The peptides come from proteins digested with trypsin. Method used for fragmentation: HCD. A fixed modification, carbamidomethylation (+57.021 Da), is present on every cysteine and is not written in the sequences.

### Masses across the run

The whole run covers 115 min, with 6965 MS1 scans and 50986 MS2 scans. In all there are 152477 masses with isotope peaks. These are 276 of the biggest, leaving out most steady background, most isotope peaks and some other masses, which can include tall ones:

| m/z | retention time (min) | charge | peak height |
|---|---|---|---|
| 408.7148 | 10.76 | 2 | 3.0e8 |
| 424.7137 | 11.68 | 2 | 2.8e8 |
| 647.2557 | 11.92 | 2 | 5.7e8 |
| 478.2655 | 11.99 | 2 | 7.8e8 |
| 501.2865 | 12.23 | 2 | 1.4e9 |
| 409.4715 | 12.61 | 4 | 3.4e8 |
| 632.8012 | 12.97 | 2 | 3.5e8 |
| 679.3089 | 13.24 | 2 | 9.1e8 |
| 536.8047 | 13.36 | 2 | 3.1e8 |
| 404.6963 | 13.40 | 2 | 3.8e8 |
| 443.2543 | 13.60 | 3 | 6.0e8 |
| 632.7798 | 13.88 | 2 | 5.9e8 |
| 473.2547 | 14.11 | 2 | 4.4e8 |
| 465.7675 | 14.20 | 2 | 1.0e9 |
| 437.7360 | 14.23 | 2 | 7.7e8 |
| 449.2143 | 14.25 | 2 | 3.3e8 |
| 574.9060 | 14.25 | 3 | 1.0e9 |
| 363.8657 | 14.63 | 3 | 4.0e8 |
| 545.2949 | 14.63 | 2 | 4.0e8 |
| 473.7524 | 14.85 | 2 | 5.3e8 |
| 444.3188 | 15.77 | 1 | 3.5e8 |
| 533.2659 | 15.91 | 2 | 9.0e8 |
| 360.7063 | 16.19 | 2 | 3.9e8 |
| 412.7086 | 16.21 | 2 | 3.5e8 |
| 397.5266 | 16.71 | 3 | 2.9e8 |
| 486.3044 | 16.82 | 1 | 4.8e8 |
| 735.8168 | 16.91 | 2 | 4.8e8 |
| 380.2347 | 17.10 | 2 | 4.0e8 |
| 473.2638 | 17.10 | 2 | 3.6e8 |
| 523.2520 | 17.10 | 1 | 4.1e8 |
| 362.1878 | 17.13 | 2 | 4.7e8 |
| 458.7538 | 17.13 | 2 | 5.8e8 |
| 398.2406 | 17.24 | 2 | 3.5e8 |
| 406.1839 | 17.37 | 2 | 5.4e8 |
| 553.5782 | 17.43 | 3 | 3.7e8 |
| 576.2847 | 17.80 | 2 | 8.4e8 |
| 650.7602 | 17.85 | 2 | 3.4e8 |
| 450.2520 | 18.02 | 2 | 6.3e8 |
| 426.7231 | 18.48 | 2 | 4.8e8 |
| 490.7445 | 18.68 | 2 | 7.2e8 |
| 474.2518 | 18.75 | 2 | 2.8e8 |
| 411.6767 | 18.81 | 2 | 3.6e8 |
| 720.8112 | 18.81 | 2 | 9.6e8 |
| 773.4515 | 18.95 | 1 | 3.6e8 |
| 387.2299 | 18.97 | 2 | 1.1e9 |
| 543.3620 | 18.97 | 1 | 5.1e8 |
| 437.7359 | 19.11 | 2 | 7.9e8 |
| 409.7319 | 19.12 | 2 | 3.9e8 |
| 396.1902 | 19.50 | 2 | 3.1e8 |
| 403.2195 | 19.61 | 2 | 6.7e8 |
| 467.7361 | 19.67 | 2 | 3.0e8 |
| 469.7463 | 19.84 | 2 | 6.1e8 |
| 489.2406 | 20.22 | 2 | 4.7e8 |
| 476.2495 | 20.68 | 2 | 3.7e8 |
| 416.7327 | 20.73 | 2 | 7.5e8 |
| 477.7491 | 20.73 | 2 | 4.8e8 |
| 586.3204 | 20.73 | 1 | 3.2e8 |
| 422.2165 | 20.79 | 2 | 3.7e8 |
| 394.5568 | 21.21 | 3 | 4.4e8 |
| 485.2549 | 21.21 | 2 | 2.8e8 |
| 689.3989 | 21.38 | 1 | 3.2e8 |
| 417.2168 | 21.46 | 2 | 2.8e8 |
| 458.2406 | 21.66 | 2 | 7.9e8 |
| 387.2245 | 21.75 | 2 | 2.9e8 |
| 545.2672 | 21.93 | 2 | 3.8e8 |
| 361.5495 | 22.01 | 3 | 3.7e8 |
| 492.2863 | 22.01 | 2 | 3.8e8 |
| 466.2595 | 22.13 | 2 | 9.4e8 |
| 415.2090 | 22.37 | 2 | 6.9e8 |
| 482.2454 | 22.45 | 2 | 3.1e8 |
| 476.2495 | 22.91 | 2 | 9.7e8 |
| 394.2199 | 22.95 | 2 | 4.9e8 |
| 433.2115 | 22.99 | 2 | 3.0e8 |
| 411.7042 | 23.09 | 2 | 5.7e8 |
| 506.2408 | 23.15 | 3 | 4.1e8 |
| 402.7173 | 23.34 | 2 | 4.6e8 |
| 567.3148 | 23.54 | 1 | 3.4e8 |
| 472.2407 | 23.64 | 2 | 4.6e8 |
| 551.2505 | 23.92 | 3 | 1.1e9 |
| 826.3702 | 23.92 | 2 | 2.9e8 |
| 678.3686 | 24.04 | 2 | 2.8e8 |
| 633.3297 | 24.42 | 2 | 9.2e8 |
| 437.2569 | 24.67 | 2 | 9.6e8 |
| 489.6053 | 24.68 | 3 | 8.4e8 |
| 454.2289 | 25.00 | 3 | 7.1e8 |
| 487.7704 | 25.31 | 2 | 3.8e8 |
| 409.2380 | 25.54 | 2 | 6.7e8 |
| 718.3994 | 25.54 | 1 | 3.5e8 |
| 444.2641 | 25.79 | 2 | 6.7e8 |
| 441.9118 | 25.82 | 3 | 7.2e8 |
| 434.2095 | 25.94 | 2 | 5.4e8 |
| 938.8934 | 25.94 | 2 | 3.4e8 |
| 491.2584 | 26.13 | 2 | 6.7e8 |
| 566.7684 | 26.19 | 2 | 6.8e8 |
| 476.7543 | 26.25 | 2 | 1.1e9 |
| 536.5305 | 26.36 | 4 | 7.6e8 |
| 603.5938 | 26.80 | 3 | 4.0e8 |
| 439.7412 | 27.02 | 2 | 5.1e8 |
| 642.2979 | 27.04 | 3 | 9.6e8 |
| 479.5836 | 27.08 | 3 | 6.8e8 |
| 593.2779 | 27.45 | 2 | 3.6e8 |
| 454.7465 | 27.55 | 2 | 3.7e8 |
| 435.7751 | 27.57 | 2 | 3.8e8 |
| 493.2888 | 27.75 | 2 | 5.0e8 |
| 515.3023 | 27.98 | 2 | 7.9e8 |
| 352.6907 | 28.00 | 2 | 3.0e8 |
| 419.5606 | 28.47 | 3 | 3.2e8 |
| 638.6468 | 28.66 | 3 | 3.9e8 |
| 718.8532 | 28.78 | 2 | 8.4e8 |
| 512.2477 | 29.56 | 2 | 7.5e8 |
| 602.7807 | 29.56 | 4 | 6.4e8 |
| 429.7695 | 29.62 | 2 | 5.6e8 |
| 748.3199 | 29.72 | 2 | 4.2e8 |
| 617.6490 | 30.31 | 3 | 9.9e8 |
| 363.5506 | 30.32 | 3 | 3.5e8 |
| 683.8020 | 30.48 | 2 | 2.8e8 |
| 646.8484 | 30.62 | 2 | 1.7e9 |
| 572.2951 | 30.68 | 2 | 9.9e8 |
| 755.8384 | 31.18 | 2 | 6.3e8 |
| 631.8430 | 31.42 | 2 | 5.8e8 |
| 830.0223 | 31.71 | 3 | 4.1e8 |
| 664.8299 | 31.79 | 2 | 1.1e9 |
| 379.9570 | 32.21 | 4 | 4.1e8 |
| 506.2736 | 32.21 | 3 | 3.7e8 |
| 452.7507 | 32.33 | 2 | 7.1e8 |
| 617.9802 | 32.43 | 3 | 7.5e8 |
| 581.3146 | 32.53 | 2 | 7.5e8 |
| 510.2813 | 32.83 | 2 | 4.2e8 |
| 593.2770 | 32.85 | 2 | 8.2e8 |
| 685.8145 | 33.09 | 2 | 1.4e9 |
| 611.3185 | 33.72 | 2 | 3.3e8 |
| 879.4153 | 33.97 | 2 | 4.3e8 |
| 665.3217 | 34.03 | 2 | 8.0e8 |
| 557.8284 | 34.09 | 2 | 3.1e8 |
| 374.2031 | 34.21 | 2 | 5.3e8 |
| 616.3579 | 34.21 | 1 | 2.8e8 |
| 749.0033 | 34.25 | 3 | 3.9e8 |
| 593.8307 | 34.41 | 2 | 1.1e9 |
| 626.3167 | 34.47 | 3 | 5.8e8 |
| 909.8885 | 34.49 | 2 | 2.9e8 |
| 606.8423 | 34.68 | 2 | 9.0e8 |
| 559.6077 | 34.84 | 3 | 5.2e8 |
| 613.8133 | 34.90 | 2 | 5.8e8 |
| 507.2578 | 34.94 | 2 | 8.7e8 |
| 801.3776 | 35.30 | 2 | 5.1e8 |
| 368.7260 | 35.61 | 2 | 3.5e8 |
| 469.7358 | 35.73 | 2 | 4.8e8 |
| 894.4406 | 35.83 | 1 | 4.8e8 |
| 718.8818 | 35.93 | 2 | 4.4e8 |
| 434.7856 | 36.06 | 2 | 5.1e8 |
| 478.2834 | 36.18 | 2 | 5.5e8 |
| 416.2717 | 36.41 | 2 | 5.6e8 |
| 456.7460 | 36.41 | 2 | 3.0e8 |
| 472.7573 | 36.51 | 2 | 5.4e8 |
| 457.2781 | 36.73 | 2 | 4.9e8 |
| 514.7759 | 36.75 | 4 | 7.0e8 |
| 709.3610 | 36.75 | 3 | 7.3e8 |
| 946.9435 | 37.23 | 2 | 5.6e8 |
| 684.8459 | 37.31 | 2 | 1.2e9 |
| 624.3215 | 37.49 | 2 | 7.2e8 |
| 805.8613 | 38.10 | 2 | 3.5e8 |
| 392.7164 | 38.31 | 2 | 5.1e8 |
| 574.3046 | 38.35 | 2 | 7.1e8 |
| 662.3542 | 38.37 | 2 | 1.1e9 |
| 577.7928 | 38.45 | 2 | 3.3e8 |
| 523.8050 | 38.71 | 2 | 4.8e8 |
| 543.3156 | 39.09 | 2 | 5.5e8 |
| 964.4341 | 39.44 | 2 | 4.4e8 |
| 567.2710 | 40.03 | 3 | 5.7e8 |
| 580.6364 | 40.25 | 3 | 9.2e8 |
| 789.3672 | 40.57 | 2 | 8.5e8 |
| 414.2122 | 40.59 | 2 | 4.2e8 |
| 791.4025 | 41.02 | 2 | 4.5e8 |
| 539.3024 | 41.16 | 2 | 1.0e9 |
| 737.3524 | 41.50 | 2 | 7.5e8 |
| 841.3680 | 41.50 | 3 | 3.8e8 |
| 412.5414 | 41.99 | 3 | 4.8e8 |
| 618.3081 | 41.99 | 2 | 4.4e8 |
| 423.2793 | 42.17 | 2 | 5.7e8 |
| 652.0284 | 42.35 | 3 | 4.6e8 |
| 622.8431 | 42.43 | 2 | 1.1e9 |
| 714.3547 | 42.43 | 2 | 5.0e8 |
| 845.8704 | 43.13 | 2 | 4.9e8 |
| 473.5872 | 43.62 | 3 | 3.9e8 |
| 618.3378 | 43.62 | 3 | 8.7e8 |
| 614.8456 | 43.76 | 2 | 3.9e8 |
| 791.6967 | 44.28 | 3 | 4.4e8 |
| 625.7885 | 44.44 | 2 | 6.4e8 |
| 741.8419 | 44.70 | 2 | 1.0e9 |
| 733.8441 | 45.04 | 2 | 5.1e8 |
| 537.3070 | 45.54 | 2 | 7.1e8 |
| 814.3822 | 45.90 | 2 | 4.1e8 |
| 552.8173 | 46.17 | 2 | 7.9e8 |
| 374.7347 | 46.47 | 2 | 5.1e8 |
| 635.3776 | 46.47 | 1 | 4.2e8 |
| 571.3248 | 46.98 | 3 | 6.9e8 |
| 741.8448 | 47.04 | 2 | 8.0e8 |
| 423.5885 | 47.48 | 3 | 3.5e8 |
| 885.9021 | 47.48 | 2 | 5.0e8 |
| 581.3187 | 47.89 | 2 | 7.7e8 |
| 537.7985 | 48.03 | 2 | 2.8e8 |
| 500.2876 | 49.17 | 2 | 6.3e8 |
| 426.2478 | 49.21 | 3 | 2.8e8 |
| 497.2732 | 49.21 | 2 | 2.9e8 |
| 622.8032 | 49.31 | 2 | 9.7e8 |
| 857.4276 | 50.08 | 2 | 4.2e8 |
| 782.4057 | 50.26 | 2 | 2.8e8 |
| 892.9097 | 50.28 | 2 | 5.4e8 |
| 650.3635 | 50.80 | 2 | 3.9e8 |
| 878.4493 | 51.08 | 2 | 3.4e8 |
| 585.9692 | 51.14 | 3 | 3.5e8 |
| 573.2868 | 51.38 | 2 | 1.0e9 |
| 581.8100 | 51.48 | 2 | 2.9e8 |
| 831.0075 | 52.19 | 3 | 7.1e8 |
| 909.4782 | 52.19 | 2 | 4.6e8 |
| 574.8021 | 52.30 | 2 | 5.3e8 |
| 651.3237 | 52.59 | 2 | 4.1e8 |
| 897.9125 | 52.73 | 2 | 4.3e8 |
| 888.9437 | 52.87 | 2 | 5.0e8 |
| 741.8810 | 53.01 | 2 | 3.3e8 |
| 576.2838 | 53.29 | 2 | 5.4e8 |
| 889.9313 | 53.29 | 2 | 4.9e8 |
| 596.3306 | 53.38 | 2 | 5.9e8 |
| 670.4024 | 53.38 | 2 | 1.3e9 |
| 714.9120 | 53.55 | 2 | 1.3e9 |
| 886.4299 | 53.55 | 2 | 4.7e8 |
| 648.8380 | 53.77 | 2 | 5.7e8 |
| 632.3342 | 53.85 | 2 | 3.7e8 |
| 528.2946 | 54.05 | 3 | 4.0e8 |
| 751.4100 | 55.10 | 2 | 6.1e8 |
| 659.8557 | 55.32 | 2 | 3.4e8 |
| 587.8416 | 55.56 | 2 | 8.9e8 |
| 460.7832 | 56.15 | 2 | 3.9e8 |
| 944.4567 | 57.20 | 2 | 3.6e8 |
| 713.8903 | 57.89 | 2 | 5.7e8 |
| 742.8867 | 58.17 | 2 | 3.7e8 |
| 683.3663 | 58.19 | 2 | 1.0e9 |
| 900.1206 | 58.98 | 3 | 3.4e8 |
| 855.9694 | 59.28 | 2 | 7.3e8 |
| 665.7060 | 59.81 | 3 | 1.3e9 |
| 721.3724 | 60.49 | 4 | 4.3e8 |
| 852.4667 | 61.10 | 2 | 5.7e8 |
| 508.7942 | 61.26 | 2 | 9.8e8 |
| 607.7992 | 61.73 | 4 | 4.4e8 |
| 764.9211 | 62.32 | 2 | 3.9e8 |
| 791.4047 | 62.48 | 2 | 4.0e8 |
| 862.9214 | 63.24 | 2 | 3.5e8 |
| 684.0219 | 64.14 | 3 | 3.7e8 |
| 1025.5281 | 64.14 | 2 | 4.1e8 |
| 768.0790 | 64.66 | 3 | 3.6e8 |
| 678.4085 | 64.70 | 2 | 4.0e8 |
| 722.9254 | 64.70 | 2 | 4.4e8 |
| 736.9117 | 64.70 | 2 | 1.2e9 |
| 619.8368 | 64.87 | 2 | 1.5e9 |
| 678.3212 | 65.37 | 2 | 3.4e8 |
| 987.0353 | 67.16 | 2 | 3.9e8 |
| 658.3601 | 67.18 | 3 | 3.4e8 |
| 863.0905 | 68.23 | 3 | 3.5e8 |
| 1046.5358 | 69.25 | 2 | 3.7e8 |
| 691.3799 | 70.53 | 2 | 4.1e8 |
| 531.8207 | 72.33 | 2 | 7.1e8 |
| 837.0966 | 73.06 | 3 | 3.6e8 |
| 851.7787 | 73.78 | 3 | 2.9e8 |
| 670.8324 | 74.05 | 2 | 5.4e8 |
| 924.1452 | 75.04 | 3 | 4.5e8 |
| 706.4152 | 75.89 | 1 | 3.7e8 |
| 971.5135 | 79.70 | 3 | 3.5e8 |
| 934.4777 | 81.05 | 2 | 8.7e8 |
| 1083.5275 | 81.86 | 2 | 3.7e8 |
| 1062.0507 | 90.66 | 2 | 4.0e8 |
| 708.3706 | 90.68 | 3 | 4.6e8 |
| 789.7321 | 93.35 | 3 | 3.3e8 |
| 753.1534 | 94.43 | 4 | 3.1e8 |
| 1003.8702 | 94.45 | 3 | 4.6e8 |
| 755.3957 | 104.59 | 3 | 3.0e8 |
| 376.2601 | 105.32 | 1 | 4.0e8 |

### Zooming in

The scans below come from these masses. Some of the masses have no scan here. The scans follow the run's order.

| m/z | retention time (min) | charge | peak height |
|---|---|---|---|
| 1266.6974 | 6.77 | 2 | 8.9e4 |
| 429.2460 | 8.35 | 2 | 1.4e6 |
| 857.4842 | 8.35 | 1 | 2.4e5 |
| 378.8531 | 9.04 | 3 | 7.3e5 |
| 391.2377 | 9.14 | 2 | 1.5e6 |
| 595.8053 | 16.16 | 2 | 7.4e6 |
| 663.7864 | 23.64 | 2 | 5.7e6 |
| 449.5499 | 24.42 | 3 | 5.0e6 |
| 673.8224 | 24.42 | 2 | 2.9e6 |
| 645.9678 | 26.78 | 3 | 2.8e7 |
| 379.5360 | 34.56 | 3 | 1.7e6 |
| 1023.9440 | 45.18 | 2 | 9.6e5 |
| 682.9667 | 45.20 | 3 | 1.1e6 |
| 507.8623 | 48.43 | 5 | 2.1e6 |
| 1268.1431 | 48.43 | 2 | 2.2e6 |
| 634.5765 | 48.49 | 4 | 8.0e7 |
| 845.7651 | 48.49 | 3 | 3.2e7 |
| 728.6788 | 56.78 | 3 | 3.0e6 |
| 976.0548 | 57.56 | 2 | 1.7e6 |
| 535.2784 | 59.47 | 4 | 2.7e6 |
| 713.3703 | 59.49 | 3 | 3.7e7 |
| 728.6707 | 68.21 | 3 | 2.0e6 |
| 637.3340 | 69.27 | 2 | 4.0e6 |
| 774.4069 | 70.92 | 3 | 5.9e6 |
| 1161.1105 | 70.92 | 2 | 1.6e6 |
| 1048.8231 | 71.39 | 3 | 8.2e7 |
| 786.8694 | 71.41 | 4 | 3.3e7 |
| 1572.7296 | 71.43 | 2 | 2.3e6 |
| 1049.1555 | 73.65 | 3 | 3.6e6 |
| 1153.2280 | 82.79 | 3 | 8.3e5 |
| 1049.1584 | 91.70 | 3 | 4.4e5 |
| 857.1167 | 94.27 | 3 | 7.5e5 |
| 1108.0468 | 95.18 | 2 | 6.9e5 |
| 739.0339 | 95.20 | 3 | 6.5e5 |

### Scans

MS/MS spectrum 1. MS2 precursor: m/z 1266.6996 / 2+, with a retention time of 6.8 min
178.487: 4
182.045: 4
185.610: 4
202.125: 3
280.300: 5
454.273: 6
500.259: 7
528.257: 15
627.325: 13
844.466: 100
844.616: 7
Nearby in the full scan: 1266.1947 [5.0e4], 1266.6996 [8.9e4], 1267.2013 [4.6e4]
Best hit: NSSFHFLRELSRVLHTNVVFK isolated at M+2 (confidence 0.60)
Interpreted peaks: 844.466 (y7)

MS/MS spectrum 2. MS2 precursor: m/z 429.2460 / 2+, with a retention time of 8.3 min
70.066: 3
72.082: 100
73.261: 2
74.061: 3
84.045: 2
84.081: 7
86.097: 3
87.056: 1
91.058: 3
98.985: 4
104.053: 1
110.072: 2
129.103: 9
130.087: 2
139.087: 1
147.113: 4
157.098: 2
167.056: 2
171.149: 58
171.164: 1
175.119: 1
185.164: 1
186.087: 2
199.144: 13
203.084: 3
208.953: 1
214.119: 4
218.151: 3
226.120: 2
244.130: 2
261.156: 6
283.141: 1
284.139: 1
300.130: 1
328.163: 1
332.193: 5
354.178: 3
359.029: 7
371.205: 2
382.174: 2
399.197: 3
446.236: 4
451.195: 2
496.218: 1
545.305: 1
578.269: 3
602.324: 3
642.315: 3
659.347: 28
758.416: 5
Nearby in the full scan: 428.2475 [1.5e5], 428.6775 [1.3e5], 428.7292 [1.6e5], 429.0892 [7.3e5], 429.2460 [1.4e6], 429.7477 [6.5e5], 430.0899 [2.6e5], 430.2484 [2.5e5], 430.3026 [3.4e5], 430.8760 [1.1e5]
Best hit: VVGGVNANK (confidence 0.99)
Interpreted peaks: 72.082 (V immonium); 171.149 (a2); 659.347 (y7); 199.144 (b2); 129.103 (y1-H2O); 84.081 (K-NH3 immonium); 261.156 (y2); 332.193 (y3); 758.416 (y8); 147.113 (y1); 214.119 (int. VN); 446.236 (y4); 399.197 (int. VNAN); 602.324 (y6); 642.315 (y7-NH3); 244.130 (y2-NH3); 186.087 (int. NA); 157.098 (int. VG); 130.087 (y1-NH3); 300.130 (int. NAN); 328.163 (int. GGVN); 87.056 (N immonium); 545.305 (y5)

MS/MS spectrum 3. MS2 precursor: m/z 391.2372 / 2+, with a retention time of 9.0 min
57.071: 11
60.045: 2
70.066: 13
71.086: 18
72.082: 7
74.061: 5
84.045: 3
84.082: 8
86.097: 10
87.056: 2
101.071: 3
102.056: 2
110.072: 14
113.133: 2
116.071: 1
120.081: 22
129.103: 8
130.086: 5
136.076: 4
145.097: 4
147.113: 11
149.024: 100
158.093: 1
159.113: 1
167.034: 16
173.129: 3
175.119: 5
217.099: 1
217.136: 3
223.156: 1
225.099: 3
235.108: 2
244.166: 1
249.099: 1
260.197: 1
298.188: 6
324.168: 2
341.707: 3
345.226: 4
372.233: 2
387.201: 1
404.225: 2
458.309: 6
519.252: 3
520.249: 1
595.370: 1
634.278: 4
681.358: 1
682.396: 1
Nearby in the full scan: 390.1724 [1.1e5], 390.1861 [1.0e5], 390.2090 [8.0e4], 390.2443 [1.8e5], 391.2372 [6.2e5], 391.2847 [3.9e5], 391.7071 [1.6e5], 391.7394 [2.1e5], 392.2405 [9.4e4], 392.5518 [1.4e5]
Best hit: VSHIVAR (confidence 0.85)
Interpreted peaks: 110.072 (H immonium); 86.097 (L/I immonium); 72.082 (V immonium); 298.188 (y5++); 458.309 (y4); 175.119 (y1); 345.226 (y3); 341.707 (y6++); 60.045 (S immonium); 324.168 (b3); 159.113 (a2); 158.093 (y1-NH3); 682.396 (y6); 595.370 (y5)

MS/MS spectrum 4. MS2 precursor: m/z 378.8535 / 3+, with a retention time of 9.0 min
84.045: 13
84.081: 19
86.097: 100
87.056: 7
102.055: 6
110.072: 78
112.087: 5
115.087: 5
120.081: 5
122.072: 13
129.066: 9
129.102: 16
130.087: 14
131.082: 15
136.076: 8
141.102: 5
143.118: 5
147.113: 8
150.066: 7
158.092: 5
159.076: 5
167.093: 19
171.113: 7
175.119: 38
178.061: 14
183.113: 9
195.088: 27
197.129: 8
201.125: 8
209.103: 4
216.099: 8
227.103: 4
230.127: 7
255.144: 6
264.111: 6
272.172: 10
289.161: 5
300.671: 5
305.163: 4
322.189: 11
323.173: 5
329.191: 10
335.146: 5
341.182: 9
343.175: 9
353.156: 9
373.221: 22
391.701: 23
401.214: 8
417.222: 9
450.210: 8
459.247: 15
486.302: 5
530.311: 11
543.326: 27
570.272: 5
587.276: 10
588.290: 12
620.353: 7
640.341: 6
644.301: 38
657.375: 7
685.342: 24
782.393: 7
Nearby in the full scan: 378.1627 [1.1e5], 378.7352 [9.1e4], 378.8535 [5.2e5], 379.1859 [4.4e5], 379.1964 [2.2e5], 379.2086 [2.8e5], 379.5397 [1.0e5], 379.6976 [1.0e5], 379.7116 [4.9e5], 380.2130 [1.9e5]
Best hit: GHSAPPEHFR (confidence 0.99)
Interpreted peaks: 110.072 (H immonium); 175.119 (y1); 195.088 (b2); 685.342 (y5); 391.701 (y6++); 167.093 (a2); 459.247 (y3); 84.045 (E-H2O immonium); 588.290 (y4); 322.189 (y2); 343.175 (y5++); 353.156 (b4); 450.210 (b5); 782.393 (y6); 230.127 (y3++); 102.055 (E immonium); 264.111 (b3-H2O); 120.081 (F immonium); 112.087 (R-NH3 immonium); 158.092 (y1-NH3); 335.146 (b4-H2O); 305.163 (y2-NH3)

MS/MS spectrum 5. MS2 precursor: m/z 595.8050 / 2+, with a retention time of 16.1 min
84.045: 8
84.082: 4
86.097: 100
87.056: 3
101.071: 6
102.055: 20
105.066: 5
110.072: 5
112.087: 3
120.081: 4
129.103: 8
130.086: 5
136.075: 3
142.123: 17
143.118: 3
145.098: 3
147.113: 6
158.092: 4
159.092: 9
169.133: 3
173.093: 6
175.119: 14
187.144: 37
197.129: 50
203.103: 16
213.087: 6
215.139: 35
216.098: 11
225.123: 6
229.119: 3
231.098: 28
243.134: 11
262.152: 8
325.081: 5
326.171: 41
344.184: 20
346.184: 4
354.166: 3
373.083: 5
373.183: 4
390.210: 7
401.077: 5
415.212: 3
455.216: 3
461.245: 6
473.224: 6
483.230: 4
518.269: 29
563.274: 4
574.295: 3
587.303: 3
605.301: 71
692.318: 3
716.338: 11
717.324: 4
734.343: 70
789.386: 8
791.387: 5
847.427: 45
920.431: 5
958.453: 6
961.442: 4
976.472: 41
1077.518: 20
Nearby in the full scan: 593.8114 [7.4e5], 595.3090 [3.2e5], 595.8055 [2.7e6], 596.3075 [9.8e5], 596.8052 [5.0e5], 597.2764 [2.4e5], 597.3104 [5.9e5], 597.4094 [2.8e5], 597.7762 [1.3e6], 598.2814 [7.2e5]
Best hit: ITELESGAQSR (confidence 0.99)
Interpreted peaks: 86.097 (L/I immonium); 605.301 (y6); 734.343 (y7); 197.129 (b2-H2O); 847.427 (y8); 976.472 (y9); 326.171 (b3-H2O); 187.144 (a2); 215.139 (b2); 518.269 (y5); 231.098 (int. TE); 344.184 (b3); 1077.518 (y10); 102.055 (E immonium); 203.103 (int. TE-CO); 175.119 (y1); 716.338 (y7-H2O); 216.098 (int. QS); 243.134 (int. EL); 84.045 (E-H2O immonium); 262.152 (y2); 390.210 (y3); 958.453 (y9-H2O); 473.224 (int. TELE); 461.245 (y4); 225.123 (int. EL-H2O); 213.087 (int. TE-H2O); 101.071 (Q immonium); 158.092 (y1-NH3); 373.183 (y3-NH3); 717.324 (y7-NH3); 112.087 (R-NH3 immonium); 415.212 (y8-H2O++)

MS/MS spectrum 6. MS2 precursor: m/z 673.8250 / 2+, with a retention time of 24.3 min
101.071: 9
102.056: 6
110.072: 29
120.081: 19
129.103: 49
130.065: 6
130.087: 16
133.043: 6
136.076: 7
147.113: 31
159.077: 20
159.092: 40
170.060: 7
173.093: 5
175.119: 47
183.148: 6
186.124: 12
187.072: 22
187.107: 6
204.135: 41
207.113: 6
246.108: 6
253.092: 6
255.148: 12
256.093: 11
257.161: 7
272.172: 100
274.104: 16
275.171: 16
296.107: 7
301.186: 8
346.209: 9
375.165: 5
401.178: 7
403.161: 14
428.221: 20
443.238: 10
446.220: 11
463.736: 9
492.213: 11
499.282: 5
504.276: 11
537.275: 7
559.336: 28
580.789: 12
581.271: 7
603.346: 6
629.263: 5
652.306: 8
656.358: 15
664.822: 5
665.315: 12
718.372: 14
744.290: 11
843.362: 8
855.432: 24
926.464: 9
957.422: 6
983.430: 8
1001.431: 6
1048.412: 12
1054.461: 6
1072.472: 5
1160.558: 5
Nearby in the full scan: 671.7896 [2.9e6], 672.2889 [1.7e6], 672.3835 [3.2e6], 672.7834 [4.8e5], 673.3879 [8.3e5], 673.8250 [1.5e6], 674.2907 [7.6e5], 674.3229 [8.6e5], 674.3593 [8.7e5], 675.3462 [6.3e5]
Best hit: DASFAHDVGTAAGK (confidence 0.99)
Interpreted peaks: 129.103 (y1-H2O); 204.135 (y2); 147.113 (y1); 110.072 (H immonium); 855.432 (y9); 187.072 (b2); 428.221 (y9++); 159.077 (a2); 120.081 (F immonium); 130.087 (y1-NH3); 274.104 (b3); 275.171 (y3); 718.372 (y8); 403.161 (b4-H2O); 665.315 (parent-NH3++); 580.789 (y12++); 186.124 (y2-H2O); 504.276 (y6); 492.213 (b5); 256.093 (b3-H2O); 744.290 (b7); 346.209 (y4); 926.464 (y10); 463.736 (y10++); 983.430 (b10-H2O); 843.362 (b8); 537.275 (y11++); 257.161 (y3-H2O); 253.092 (int. HD); 246.108 (a3); 603.346 (y7); 1001.431 (b10); 187.107 (y2-NH3); 1054.461 (b11-H2O); 629.263 (b6); 664.822 (parent-H2O++); 1160.558 (y12); 173.093 (int. TA); 1072.472 (b11)

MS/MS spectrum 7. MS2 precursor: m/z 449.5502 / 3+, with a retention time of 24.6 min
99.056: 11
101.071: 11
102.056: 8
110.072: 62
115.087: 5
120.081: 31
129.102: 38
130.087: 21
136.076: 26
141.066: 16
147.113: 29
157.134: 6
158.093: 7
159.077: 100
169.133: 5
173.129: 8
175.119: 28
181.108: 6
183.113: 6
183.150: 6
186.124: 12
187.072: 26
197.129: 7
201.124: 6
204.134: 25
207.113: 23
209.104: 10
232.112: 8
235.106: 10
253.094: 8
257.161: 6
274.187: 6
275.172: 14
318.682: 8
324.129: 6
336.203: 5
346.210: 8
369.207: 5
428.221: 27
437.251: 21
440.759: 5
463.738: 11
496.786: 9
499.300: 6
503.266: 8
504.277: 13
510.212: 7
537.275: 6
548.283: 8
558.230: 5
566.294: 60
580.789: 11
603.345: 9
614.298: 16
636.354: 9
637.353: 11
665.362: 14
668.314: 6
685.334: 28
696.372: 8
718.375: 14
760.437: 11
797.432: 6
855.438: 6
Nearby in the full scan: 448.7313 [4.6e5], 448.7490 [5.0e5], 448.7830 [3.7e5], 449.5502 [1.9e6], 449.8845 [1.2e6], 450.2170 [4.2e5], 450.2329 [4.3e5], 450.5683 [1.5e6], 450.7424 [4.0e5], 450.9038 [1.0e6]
Same neutral mass as scan 6, at another charge and at about the same time. Recurring here: scan 6's y6, y7, y8, y9, y9++, y10++, y11++ and y12++.
Best hit: DASFAHDVGTAAGK (confidence 0.99)
Interpreted peaks: 159.077 (a2); 110.072 (H immonium); 129.102 (y1-H2O); 120.081 (F immonium); 147.113 (y1); 428.221 (y9++); 187.072 (b2); 204.134 (y2); 207.113 (int. SF-CO); 130.087 (y1-NH3); 718.375 (y8); 275.172 (y3); 504.277 (y6); 186.124 (y2-H2O); 580.789 (y12++); 463.738 (y10++); 209.104 (int. AH); 235.106 (int. SF); 603.345 (y7); 346.210 (y4); 253.094 (int. HD); 181.108 (int. AH-CO); 537.275 (y11++); 324.129 (int. AHD); 257.161 (y3-H2O); 855.438 (y9)

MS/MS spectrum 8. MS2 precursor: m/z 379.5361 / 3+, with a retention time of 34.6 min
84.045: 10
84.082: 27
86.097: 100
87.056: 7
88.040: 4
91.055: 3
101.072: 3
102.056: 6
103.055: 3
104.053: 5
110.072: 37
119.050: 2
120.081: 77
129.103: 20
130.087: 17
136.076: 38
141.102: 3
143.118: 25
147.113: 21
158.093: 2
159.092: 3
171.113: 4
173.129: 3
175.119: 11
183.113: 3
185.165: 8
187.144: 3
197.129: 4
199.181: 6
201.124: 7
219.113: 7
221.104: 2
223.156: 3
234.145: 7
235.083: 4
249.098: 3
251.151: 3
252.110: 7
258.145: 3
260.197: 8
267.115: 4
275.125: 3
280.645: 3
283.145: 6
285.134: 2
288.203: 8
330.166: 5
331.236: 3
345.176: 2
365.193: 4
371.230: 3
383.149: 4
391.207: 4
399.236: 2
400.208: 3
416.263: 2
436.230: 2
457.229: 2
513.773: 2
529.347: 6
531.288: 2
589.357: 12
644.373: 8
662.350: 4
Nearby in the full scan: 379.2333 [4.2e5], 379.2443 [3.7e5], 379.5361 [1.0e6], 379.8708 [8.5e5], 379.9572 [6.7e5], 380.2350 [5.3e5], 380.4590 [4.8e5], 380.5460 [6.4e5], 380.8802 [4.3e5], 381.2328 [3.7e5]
Best hit: FYMNHIALK (confidence 0.90)
Interpreted peaks: 86.097 (L/I immonium); 120.081 (F immonium); 136.076 (Y immonium); 110.072 (H immonium); 84.082 (K-NH3 immonium); 147.113 (y1); 129.103 (y1-H2O); 130.087 (y1-NH3); 260.197 (y2); 87.056 (N immonium); 252.110 (int. NH); 283.145 (a2); 104.053 (M immonium); 365.193 (int. NHI); 383.149 (int. MNH); 251.151 (int. HI); 223.156 (int. HI-CO); 331.236 (y3); 436.230 (int. NHIA)

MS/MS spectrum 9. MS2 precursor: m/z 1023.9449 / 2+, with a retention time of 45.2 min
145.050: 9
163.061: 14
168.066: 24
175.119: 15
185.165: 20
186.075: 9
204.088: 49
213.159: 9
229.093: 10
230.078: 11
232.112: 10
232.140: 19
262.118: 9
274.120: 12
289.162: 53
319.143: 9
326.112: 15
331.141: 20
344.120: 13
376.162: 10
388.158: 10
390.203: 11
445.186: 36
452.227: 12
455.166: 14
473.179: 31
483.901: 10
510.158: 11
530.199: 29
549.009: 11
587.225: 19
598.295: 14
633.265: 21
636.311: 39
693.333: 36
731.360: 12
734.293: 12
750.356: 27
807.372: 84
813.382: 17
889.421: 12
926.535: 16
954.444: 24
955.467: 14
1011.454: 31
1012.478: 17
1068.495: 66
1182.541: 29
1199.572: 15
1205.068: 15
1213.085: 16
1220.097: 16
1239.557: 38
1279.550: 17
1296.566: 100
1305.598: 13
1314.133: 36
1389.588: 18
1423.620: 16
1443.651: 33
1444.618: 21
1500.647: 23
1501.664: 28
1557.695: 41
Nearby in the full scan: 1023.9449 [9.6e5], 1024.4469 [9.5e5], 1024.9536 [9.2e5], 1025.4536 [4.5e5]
Best hit: GGFGGNGGFGGNGGFGGGPSYGGR (confidence 0.99)
Interpreted peaks: 1296.566 (y15); 807.372 (y9); 1068.495 (y12); 289.162 (y3); 1557.695 (y18); 636.311 (y6); 1239.557 (y14); 693.333 (y7); 1443.651 (y16); 1011.454 (y11); 473.179 (b6-NH3); 530.199 (b7-NH3); 1182.541 (y13); 750.356 (y8); 954.444 (y10); 1500.647 (y17); 587.225 (b8-NH3); 232.140 (y2); 1279.550 (y15-NH3); 175.119 (y1); 734.293 (b9-NH3); 452.227 (y4); 376.162 (b5); 229.093 (int. GGN); 319.143 (b4); 262.118 (b3)

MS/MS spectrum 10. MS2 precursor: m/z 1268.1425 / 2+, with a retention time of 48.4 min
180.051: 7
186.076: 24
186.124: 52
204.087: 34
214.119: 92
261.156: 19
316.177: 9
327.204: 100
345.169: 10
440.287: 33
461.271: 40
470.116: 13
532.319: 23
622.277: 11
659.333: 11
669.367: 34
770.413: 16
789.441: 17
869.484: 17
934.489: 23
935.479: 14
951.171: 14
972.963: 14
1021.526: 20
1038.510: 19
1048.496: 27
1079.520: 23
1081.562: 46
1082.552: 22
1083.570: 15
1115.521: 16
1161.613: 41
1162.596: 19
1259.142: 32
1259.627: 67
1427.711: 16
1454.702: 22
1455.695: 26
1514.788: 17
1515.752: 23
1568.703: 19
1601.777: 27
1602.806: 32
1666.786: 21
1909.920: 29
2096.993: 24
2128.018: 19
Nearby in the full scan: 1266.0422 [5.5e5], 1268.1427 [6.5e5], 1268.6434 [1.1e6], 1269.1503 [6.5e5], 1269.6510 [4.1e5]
Best hit: NVIIWGNHSGTQFPDVTHATVNK (confidence 0.99)
Interpreted peaks: 327.204 (b3); 214.119 (b2); 1259.627 (parent-NH3++); 186.124 (a2); 1081.562 (y10); 461.271 (y4); 669.367 (y6); 440.287 (b4); 1259.142 (parent-H2O++); 1909.920 (y18); 1048.496 (y19++); 1601.777 (y15); 1455.695 (b13 13C); 934.489 (b8); 532.319 (y5); 1079.520 (b20-H2O++); 1454.702 (b13); 1666.786 (b15); 1021.526 (b9); 261.156 (y2); 1514.788 (y14); 869.484 (y8); 770.413 (y7)

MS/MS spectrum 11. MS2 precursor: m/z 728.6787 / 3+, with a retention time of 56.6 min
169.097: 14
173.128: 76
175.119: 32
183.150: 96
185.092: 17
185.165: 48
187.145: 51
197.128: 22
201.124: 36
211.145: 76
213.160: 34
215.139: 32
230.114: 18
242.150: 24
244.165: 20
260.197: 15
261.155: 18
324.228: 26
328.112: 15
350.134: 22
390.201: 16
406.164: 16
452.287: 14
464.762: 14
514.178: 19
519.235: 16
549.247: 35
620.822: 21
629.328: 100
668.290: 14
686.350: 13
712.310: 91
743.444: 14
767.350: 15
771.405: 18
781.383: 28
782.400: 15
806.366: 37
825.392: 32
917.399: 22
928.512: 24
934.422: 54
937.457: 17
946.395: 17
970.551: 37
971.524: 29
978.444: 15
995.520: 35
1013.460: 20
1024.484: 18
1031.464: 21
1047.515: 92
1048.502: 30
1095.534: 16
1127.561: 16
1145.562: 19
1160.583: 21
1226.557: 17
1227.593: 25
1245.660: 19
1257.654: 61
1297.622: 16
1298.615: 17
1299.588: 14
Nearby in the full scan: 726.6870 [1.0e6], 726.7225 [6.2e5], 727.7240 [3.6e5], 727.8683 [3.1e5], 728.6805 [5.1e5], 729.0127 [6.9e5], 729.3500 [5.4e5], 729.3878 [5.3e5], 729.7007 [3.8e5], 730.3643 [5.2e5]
Best hit: LTATFDTHAMAAQIYGGEMR (confidence 0.90)
Interpreted peaks: 712.310 (y6); 187.145 (a2); 549.247 (y5); 215.139 (b2); 825.392 (y7); 175.119 (y1); 197.128 (b2-H2O); 1024.484 (y9); 1298.615 (y12 13C); 1226.557 (y11); 1297.622 (y12); 1095.534 (y10)

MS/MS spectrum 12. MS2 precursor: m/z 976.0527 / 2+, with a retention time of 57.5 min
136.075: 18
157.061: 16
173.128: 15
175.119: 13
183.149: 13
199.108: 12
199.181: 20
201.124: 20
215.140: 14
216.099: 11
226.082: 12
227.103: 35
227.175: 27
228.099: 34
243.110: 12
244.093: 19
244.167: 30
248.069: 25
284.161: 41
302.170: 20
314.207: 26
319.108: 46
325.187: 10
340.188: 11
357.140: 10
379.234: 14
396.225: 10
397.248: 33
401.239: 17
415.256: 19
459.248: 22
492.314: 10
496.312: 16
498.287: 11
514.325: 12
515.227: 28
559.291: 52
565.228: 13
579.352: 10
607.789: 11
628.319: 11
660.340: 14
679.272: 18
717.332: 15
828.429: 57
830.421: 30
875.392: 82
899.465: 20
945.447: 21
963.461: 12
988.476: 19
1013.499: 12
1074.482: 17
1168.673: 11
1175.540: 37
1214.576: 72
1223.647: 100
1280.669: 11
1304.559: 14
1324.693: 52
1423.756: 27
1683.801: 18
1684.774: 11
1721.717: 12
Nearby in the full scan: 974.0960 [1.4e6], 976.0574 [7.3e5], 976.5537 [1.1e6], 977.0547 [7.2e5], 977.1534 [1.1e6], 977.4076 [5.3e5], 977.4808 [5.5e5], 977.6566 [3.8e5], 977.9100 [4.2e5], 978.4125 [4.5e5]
Best hit: LISTLVTPLNAPATPSMPK (confidence 0.99)
Interpreted peaks: 1223.647 (y12); 828.429 (y8); 1324.693 (y13); 559.291 (y5); 284.161 (int. IST-H2O); 397.248 (b4-H2O); 244.167 (y2); 1423.756 (y14); 227.175 (b2); 314.207 (b3); 199.181 (a2); 899.465 (y9); 302.170 (int. IST); 415.256 (b4); 401.239 (int. STLV); 660.340 (y6); 325.187 (int. PLN); 396.225 (int. PLNA)
Further peaks fit a co-eluting peptide: SCALTILNENKPGDSIPELPVNCEEK, charge 3, m/z 976.48; its peaks: 248.069 (b2); 319.108 (b3); 565.228 (y4); 679.272 (y5); 875.392 (y7); 988.476 (y8); 1214.576 (y10); 1683.801 (y15)

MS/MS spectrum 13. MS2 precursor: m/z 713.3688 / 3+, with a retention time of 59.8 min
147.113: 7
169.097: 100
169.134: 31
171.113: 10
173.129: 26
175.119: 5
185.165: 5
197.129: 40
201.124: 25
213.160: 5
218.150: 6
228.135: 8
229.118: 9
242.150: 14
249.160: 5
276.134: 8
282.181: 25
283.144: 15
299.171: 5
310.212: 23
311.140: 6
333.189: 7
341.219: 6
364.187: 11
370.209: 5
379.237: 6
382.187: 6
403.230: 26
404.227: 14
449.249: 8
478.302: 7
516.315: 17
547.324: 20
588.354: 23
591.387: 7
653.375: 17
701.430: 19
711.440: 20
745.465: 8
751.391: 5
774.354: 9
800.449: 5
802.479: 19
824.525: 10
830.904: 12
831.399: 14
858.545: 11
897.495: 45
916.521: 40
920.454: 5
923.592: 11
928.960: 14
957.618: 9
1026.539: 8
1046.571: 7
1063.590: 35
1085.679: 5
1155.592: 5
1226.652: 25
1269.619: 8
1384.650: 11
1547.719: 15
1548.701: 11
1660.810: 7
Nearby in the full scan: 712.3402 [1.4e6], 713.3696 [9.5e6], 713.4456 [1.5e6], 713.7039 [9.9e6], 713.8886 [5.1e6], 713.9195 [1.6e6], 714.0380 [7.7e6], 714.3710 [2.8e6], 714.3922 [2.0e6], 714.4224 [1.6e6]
Best hit: PALPVLYDNEEPFHIGQAK (confidence 0.99)
Interpreted peaks: 169.097 (b2); 897.495 (y8); 197.129 (int. PV); 169.134 (int. PV-CO); 403.230 (y4); 201.124 (y2-NH3); 282.181 (b3); 310.212 (int. LPV); 653.375 (y6); 516.315 (y5); 1547.719 (y13); 831.399 (y14++ 13C); 928.960 (y16++); 830.904 (y14++); 1384.650 (y12); 171.113 (int. IG); 774.354 (y13++); 449.249 (y8++); 1269.619 (y11); 1026.539 (y9); 591.387 (b6); 478.302 (b5); 1660.810 (y14); 147.113 (y1); 218.150 (y2); 379.237 (b4); 382.187 (int. PFH); 1155.592 (y10); 185.165 (int. VL-CO); 299.171 (int. IGQ); 800.449 (y7); 213.160 (int. VL); 920.454 (y16-NH3++); 370.209 (int. IGQA)

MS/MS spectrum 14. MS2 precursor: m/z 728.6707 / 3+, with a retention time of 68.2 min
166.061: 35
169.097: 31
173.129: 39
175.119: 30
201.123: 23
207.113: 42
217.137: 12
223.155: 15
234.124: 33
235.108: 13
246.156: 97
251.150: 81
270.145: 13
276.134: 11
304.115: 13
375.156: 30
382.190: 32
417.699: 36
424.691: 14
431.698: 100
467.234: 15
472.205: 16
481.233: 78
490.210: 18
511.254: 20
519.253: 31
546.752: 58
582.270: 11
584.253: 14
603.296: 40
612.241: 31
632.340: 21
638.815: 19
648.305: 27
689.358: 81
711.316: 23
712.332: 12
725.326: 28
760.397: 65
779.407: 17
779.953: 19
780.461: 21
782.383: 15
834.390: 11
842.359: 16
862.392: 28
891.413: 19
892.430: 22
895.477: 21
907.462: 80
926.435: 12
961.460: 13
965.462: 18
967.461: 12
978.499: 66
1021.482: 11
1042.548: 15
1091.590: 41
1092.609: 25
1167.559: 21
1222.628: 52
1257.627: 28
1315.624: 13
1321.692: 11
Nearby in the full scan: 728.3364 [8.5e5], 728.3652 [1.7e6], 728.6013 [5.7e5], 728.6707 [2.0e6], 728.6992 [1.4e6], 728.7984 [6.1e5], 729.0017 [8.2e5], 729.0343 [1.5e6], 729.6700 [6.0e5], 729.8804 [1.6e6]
Best hit: YAPATSDYFFQMLHSYNK isolated at M+1 (confidence 0.80)
Interpreted peaks: 207.113 (a2); 648.305 (y5); 892.430 (y7); 1167.559 (y9); 511.254 (y4); 235.108 (b2); 926.435 (y15++)

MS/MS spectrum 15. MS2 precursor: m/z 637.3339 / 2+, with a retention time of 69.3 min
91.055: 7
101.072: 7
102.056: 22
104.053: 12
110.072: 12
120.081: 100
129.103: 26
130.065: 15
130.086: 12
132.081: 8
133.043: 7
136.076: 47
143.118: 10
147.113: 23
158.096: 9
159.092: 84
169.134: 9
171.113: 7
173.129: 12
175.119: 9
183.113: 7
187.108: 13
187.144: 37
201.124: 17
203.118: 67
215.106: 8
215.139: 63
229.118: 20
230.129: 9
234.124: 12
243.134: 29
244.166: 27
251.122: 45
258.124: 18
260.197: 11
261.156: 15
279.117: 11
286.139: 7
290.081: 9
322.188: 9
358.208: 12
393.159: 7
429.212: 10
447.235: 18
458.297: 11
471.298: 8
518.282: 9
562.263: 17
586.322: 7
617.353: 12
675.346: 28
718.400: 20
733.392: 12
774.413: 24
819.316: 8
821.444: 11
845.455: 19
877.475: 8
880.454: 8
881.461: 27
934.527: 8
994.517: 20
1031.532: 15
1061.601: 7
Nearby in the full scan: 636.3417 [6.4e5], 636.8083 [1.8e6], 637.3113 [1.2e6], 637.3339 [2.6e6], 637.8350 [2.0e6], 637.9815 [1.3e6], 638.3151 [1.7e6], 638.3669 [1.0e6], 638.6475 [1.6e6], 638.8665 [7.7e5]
Best hit: LEWAVLDWNK (confidence 0.99)
Interpreted peaks: 159.092 (W immonium); 215.139 (a2); 243.134 (b2); 675.346 (y5); 129.103 (y1-H2O); 774.413 (y6); 147.113 (y1); 102.056 (E immonium); 845.455 (y7); 447.235 (y3); 562.263 (y4); 261.156 (y2); 1031.532 (y8); 130.086 (y1-NH3); 429.212 (b3)
Further peaks fit a co-eluting peptide: TLEGECEVLYTVEEIK, charge 3, m/z 637.98; its peaks: 260.197 (y2); 518.282 (y4); 617.353 (y5); 718.400 (y6); 819.316 (b7); 881.461 (y7)

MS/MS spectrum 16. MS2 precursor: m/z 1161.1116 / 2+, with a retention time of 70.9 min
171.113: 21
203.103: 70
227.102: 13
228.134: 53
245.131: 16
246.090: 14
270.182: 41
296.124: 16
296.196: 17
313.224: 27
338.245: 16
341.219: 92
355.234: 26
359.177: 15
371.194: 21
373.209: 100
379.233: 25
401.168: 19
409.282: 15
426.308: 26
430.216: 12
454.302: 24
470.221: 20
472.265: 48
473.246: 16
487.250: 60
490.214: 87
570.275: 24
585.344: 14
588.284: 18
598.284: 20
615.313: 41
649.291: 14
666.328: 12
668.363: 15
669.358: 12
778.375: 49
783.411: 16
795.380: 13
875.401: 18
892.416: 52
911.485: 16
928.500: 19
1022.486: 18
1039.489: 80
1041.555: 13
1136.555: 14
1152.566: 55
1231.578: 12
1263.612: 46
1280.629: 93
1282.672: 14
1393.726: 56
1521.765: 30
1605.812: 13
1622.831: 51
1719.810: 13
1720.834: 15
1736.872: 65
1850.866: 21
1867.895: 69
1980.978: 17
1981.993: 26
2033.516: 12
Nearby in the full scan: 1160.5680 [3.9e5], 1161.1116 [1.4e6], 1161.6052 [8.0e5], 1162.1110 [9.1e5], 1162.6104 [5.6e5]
Best hit: IGVALMNTQIQLFNYQNPEK (confidence 0.90)
Interpreted peaks: 373.209 (y3); 1280.629 (y10); 341.219 (b4); 1039.489 (y8); 1867.895 (y15); 1736.872 (y14); 487.250 (y4); 1393.726 (y11); 1152.566 (y9); 228.134 (int. GVA); 892.416 (y7); 1622.831 (y13); 778.375 (y6); 1263.612 (y10-NH3); 615.313 (y5); 270.182 (b3); 1521.765 (y12); 313.224 (a4); 426.308 (a5); 355.234 (int. IQL); 1981.993 (y16 13C); 454.302 (b5); 1850.866 (y15-NH3); 171.113 (b2); 470.221 (y4-NH3); 598.284 (y5-NH3); 928.500 (b9); 875.401 (y7-NH3); 1980.978 (y16); 783.411 (b8-NH3); 245.131 (int. LM); 359.177 (int. LMN); 246.090 (int. MN); 585.344 (b6); 1719.810 (y14-NH3); 1605.812 (y13-NH3); 227.102 (int. PE); 430.216 (int. ALMN)

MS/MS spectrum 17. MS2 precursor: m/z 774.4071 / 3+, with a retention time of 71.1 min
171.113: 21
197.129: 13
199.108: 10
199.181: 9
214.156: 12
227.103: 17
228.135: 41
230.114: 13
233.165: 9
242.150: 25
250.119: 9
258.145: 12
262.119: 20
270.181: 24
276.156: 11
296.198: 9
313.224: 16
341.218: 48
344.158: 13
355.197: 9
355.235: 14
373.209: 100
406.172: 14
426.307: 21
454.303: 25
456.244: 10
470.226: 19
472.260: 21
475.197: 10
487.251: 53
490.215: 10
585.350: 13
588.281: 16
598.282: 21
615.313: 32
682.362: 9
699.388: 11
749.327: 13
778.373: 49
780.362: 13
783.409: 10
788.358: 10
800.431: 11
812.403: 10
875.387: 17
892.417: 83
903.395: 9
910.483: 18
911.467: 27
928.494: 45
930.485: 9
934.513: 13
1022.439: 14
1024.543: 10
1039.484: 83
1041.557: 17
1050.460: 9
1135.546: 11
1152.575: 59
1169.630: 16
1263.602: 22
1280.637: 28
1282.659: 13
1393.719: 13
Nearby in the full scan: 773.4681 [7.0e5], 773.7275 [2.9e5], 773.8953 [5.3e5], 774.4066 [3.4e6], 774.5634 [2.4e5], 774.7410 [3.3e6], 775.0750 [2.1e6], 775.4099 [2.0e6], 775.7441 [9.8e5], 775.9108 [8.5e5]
Same neutral mass as scan 16, at another charge and at about the same time. Shared peaks include scan 16's y4, y5, y6, y7, y8, y9, y10 and y11.
Best hit: IGVALMNTQIQLFNYQNPEK (confidence 0.99)
Interpreted peaks: 373.209 (y3); 892.417 (y7); 1039.484 (y8); 1152.575 (y9); 487.251 (y4); 778.373 (y6); 341.218 (b4); 928.494 (b9); 228.135 (int. GVA); 615.313 (y5); 1280.637 (y10); 911.467 (b9-NH3); 242.150 (int. QI); 454.303 (b5); 270.181 (b3); 1263.602 (y10-NH3); 426.307 (a5); 598.282 (y5-NH3); 171.113 (b2); 262.119 (int. FN); 470.226 (y4-NH3); 910.483 (b9-H2O); 227.103 (int. PE); 875.387 (y7-NH3); 1169.630 (b11); 313.224 (a4); 406.172 (int. NYQ); 355.235 (int. IQL); 1393.719 (y11); 585.350 (b6); 230.114 (int. TQ); 344.158 (int. NTQ); 258.145 (y2-H2O); 214.156 (int. QI-CO); 1135.546 (y9-NH3); 699.388 (b7); 800.431 (b8); 276.156 (y2); 199.108 (int. PE-CO); 783.409 (b8-NH3); 1024.543 (b10-NH3); 475.197 (int. MNTQ); 355.197 (y3-H2O); 682.362 (b7-NH3)

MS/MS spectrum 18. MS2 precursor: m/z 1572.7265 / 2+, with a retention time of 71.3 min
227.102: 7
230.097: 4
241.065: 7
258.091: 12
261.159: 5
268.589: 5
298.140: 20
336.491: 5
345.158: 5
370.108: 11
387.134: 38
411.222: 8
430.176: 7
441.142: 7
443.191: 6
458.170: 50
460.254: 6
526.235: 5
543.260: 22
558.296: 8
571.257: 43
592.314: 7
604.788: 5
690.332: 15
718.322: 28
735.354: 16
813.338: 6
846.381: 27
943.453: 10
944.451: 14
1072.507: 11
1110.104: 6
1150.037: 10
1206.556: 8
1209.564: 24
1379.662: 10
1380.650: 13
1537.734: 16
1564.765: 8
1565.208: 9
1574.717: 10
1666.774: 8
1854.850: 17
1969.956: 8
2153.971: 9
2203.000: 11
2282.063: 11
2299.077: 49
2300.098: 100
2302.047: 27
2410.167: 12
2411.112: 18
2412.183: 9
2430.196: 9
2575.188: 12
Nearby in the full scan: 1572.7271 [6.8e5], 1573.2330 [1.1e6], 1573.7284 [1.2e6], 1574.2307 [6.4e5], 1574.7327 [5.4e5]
Best hit: CPEALFQPSFLGMESAGIHETSYNSIMK (confidence 0.99)
Interpreted peaks: 2300.098 (y21 13C); 458.170 (b4); 2299.077 (y21); 571.257 (b5); 387.134 (b3); 718.322 (b6); 846.381 (b7); 1209.564 (y10); 543.260 (a5); 298.140 (int. PEA); 1854.850 (y17); 1537.734 (y14); 690.332 (a6); 258.091 (b2); 2282.063 (y21-NH3); 1072.507 (y9); 943.453 (y8); 1150.037 (y21++); 1379.662 (y12); 1666.774 (y15); 411.222 (int. PEAL); 558.296 (int. PEALF); 592.314 (y5); 430.176 (a4); 227.102 (int. PE); 460.254 (y4-H2O); 261.159 (int. LF); 230.097 (a2)

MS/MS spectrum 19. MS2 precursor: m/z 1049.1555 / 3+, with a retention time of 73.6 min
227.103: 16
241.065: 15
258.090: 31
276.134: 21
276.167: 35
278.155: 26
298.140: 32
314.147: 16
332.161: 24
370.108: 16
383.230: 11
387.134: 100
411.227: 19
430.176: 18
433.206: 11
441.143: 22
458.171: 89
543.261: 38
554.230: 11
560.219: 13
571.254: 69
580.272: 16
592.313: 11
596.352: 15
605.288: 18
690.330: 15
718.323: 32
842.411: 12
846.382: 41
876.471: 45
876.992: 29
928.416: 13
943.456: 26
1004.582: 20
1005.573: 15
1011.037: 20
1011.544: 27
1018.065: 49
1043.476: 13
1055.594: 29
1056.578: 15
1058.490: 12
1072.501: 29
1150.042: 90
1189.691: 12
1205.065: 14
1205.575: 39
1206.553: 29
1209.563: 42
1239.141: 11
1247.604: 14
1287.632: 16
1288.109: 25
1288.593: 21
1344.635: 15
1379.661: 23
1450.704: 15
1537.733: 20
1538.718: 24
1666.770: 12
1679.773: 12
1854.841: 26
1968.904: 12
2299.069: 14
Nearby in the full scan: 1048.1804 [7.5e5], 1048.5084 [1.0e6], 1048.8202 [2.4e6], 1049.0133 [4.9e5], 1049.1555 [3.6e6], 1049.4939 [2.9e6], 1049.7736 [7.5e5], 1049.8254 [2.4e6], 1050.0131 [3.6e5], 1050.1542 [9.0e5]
Best hit: CPEALFQPSFLGMESAGIHETSYNSIMK isolated at M+1 (confidence 0.85)
Interpreted peaks: 387.134 (b3); 1150.042 (y21++); 458.171 (b4); 571.254 (b5); 1209.563 (y10); 846.382 (b7); 1205.575 (y22-H2O++ 13C); 543.261 (a5); 718.323 (b6); 298.140 (int. PEA); 258.090 (b2); 1072.501 (y9); 278.155 (y2); 943.456 (y8); 1854.841 (y17); 332.161 (int. PSF); 1379.661 (y12); 276.134 (int. FQ); 1537.733 (y14); 411.227 (int. PEAL); 430.176 (a4); 605.288 (y10++); 227.103 (int. PE); 690.330 (y12++); 1450.704 (y13); 2299.069 (y21); 1205.065 (y22-H2O++); 1666.770 (y15); 842.411 (y7); 592.313 (y5)

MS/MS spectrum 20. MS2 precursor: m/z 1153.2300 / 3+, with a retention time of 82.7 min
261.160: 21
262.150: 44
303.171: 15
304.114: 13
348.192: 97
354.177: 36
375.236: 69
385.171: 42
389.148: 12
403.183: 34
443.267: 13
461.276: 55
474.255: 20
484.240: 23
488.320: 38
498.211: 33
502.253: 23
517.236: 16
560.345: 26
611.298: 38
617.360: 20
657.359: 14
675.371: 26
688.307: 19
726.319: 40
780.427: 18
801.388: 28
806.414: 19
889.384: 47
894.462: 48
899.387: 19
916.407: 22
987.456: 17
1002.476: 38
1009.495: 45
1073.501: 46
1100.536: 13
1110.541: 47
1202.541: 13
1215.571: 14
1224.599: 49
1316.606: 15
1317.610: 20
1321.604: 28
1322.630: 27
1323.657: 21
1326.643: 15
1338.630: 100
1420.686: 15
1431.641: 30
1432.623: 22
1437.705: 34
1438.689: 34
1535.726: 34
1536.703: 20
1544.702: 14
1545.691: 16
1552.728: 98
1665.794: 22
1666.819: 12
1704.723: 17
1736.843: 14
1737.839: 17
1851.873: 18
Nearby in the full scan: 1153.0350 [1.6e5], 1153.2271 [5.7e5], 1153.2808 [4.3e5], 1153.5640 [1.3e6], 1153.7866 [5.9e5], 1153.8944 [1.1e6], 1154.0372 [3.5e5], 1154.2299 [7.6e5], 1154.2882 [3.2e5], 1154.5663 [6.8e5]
Best hit: SLFLVDMPQQYGNLDAIDVNNTDNYEILSR (confidence 0.99)
Interpreted peaks: 1338.630 (y11); 1552.728 (y13); 348.192 (b3); 375.236 (y3); 461.276 (b4); 1224.599 (y10); 894.462 (y7); 1110.541 (y9); 1009.495 (y8); 262.150 (y2); 488.320 (y4); 354.177 (int. PQQ); 1437.705 (y12); 1321.604 (y11-NH3); 1322.630 (b11); 675.371 (b6); 560.345 (b5); 1665.794 (y14); 261.160 (int. LF); 1317.610 (y23-H2O++); 617.360 (y5); 806.414 (b7); 688.307 (int. PQQYGN); 1851.873 (y16); 780.427 (y6); 1737.839 (y15 13C); 1420.686 (y12-NH3); 1326.643 (y23++); 657.359 (b6-H2O); 1736.843 (y15); 443.267 (b4-H2O)
Further peaks fit a co-eluting peptide: VSDTVVEPYNATLSVHQLVENTDETYCIDNEALYDICYR, charge 4, m/z 1153.04; its peaks: 403.183 (b4); 498.211 (y3); 502.253 (b5); 611.298 (y4); 889.384 (y6); 1002.476 (y7); 1544.702 (y12)

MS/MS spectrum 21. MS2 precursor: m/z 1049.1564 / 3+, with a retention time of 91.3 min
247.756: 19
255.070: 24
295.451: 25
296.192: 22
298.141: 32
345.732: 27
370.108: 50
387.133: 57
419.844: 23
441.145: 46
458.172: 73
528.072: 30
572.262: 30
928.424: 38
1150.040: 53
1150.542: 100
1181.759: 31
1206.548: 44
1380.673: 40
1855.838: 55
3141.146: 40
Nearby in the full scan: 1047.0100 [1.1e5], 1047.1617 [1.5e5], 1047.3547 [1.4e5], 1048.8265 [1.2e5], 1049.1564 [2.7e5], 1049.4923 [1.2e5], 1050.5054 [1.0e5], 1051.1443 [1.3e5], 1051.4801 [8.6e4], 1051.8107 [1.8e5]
Best hit: CPEALFQPSFLGMESAGIHETSYN[Deamidated]SIMK (confidence 0.45)
Interpreted peaks: 1150.542 (y21++); 458.172 (b4); 387.133 (b3); 1855.838 (y17); 1380.673 (y12); 928.424 (y17++); 298.141 (int. PEA)

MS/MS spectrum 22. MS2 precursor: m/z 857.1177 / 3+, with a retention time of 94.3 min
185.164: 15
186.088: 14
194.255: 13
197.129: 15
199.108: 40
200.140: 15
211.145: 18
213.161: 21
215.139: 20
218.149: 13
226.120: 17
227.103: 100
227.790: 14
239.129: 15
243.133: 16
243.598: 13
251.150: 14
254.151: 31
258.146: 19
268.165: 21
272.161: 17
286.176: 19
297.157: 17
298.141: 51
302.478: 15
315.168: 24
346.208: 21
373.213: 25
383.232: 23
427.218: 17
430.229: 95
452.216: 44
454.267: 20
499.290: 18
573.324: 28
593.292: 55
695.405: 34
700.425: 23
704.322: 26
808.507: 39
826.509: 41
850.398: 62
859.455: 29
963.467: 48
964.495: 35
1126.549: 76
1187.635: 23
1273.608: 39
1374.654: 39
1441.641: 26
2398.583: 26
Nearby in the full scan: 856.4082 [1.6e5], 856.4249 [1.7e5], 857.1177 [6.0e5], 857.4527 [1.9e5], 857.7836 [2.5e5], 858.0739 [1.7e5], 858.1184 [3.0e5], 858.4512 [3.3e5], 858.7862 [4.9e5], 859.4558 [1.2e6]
Best hit: QSVLATLLPEAATFYLEQYGPEK isolated at M+1 (confidence 0.99)
Interpreted peaks: 227.103 (int. PE); 430.229 (y4); 1126.549 (y9); 850.398 (y7); 593.292 (y5); 298.141 (b3-NH3); 963.467 (y8); 826.509 (b8); 199.108 (int. PE-CO); 1374.654 (y11); 1273.608 (y10); 808.507 (b8-H2O); 695.405 (b7-H2O); 704.322 (y6-NH3); 373.213 (y3); 315.168 (b3); 213.161 (int. VL); 268.165 (int. LAT-H2O); 215.139 (int. TL); 286.176 (int. LAT); 258.146 (y2-H2O); 211.145 (int. LP); 499.290 (b5); 297.157 (b3-H2O); 243.133 (int. LE); 197.129 (int. TL-H2O); 185.164 (int. VL-CO)

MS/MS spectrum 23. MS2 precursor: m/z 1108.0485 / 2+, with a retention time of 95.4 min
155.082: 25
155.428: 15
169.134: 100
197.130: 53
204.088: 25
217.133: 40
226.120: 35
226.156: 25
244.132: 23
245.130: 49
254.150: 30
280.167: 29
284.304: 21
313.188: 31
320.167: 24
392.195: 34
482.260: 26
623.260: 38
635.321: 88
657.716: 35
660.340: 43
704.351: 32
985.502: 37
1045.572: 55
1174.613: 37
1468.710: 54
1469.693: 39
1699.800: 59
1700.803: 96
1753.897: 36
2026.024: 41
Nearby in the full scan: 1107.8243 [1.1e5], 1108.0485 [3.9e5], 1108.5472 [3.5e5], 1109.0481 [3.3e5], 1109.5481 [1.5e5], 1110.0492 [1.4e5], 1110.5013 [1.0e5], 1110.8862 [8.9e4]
Best hit: DKPFFPSLIEYMSSGPVVAM (confidence 0.90)
Interpreted peaks: 1700.803 (b15 13C); 635.321 (b5); 1699.800 (b15); 1045.572 (b9); 1468.710 (b12); 660.340 (y7); 1174.613 (b10); 226.120 (b2-H2O); 392.195 (int. PFF); 313.188 (a3); 254.150 (int. GPV); 320.167 (y3); 244.132 (b2)

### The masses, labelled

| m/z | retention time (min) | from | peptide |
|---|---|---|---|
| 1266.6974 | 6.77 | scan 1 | NSSFHFLRELSRVLHTNVVFK isolated at M+2 (uncertain) |
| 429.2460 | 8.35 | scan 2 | VVGGVNANK |
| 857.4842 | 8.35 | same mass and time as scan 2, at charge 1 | VVGGVNANK |
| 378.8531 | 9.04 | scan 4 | GHSAPPEHFR |
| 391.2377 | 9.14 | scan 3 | VSHIVAR |
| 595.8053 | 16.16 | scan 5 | ITELESGAQSR |
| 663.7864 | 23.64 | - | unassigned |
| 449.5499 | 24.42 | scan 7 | DASFAHDVGTAAGK |
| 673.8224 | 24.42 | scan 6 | DASFAHDVGTAAGK |
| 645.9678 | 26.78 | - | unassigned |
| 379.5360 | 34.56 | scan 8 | FYMNHIALK |
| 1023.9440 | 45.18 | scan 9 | GGFGGNGGFGGNGGFGGGPSYGGR |
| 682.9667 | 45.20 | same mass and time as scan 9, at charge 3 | GGFGGNGGFGGNGGFGGGPSYGGR |
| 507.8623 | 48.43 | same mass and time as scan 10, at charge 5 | NVIIWGNHSGTQFPDVTHATVNK |
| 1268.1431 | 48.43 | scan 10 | NVIIWGNHSGTQFPDVTHATVNK |
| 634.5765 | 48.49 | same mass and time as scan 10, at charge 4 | NVIIWGNHSGTQFPDVTHATVNK |
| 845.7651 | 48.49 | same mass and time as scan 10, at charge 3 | NVIIWGNHSGTQFPDVTHATVNK |
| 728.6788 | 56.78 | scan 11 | LTATFDTHAMAAQIYGGEMR |
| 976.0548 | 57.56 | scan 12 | LISTLVTPLNAPATPSMPK |
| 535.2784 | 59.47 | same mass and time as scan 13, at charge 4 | PALPVLYDNEEPFHIGQAK |
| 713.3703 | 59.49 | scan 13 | PALPVLYDNEEPFHIGQAK |
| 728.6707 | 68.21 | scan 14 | YAPATSDYFFQMLHSYNK isolated at M+1 (uncertain) |
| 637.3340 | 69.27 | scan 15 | LEWAVLDWNK |
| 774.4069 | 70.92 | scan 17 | IGVALMNTQIQLFNYQNPEK |
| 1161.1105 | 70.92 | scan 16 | IGVALMNTQIQLFNYQNPEK |
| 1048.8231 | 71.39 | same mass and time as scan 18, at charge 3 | CPEALFQPSFLGMESAGIHETSYNSIMK |
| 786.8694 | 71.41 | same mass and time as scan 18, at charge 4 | CPEALFQPSFLGMESAGIHETSYNSIMK |
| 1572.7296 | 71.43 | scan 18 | CPEALFQPSFLGMESAGIHETSYNSIMK |
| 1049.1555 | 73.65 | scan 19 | CPEALFQPSFLGMESAGIHETSYNSIMK isolated at M+1 |
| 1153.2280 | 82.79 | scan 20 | SLFLVDMPQQYGNLDAIDVNNTDNYEILSR |
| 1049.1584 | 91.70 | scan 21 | CPEALFQPSFLGMESAGIHETSYN[Deamidated]SIMK (only a guess) |
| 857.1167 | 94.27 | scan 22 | QSVLATLLPEAATFYLEQYGPEK isolated at M+1 |
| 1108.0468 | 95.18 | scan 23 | DKPFFPSLIEYMSSGPVVAM |
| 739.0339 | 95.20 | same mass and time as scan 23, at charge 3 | DKPFFPSLIEYMSSGPVVAM |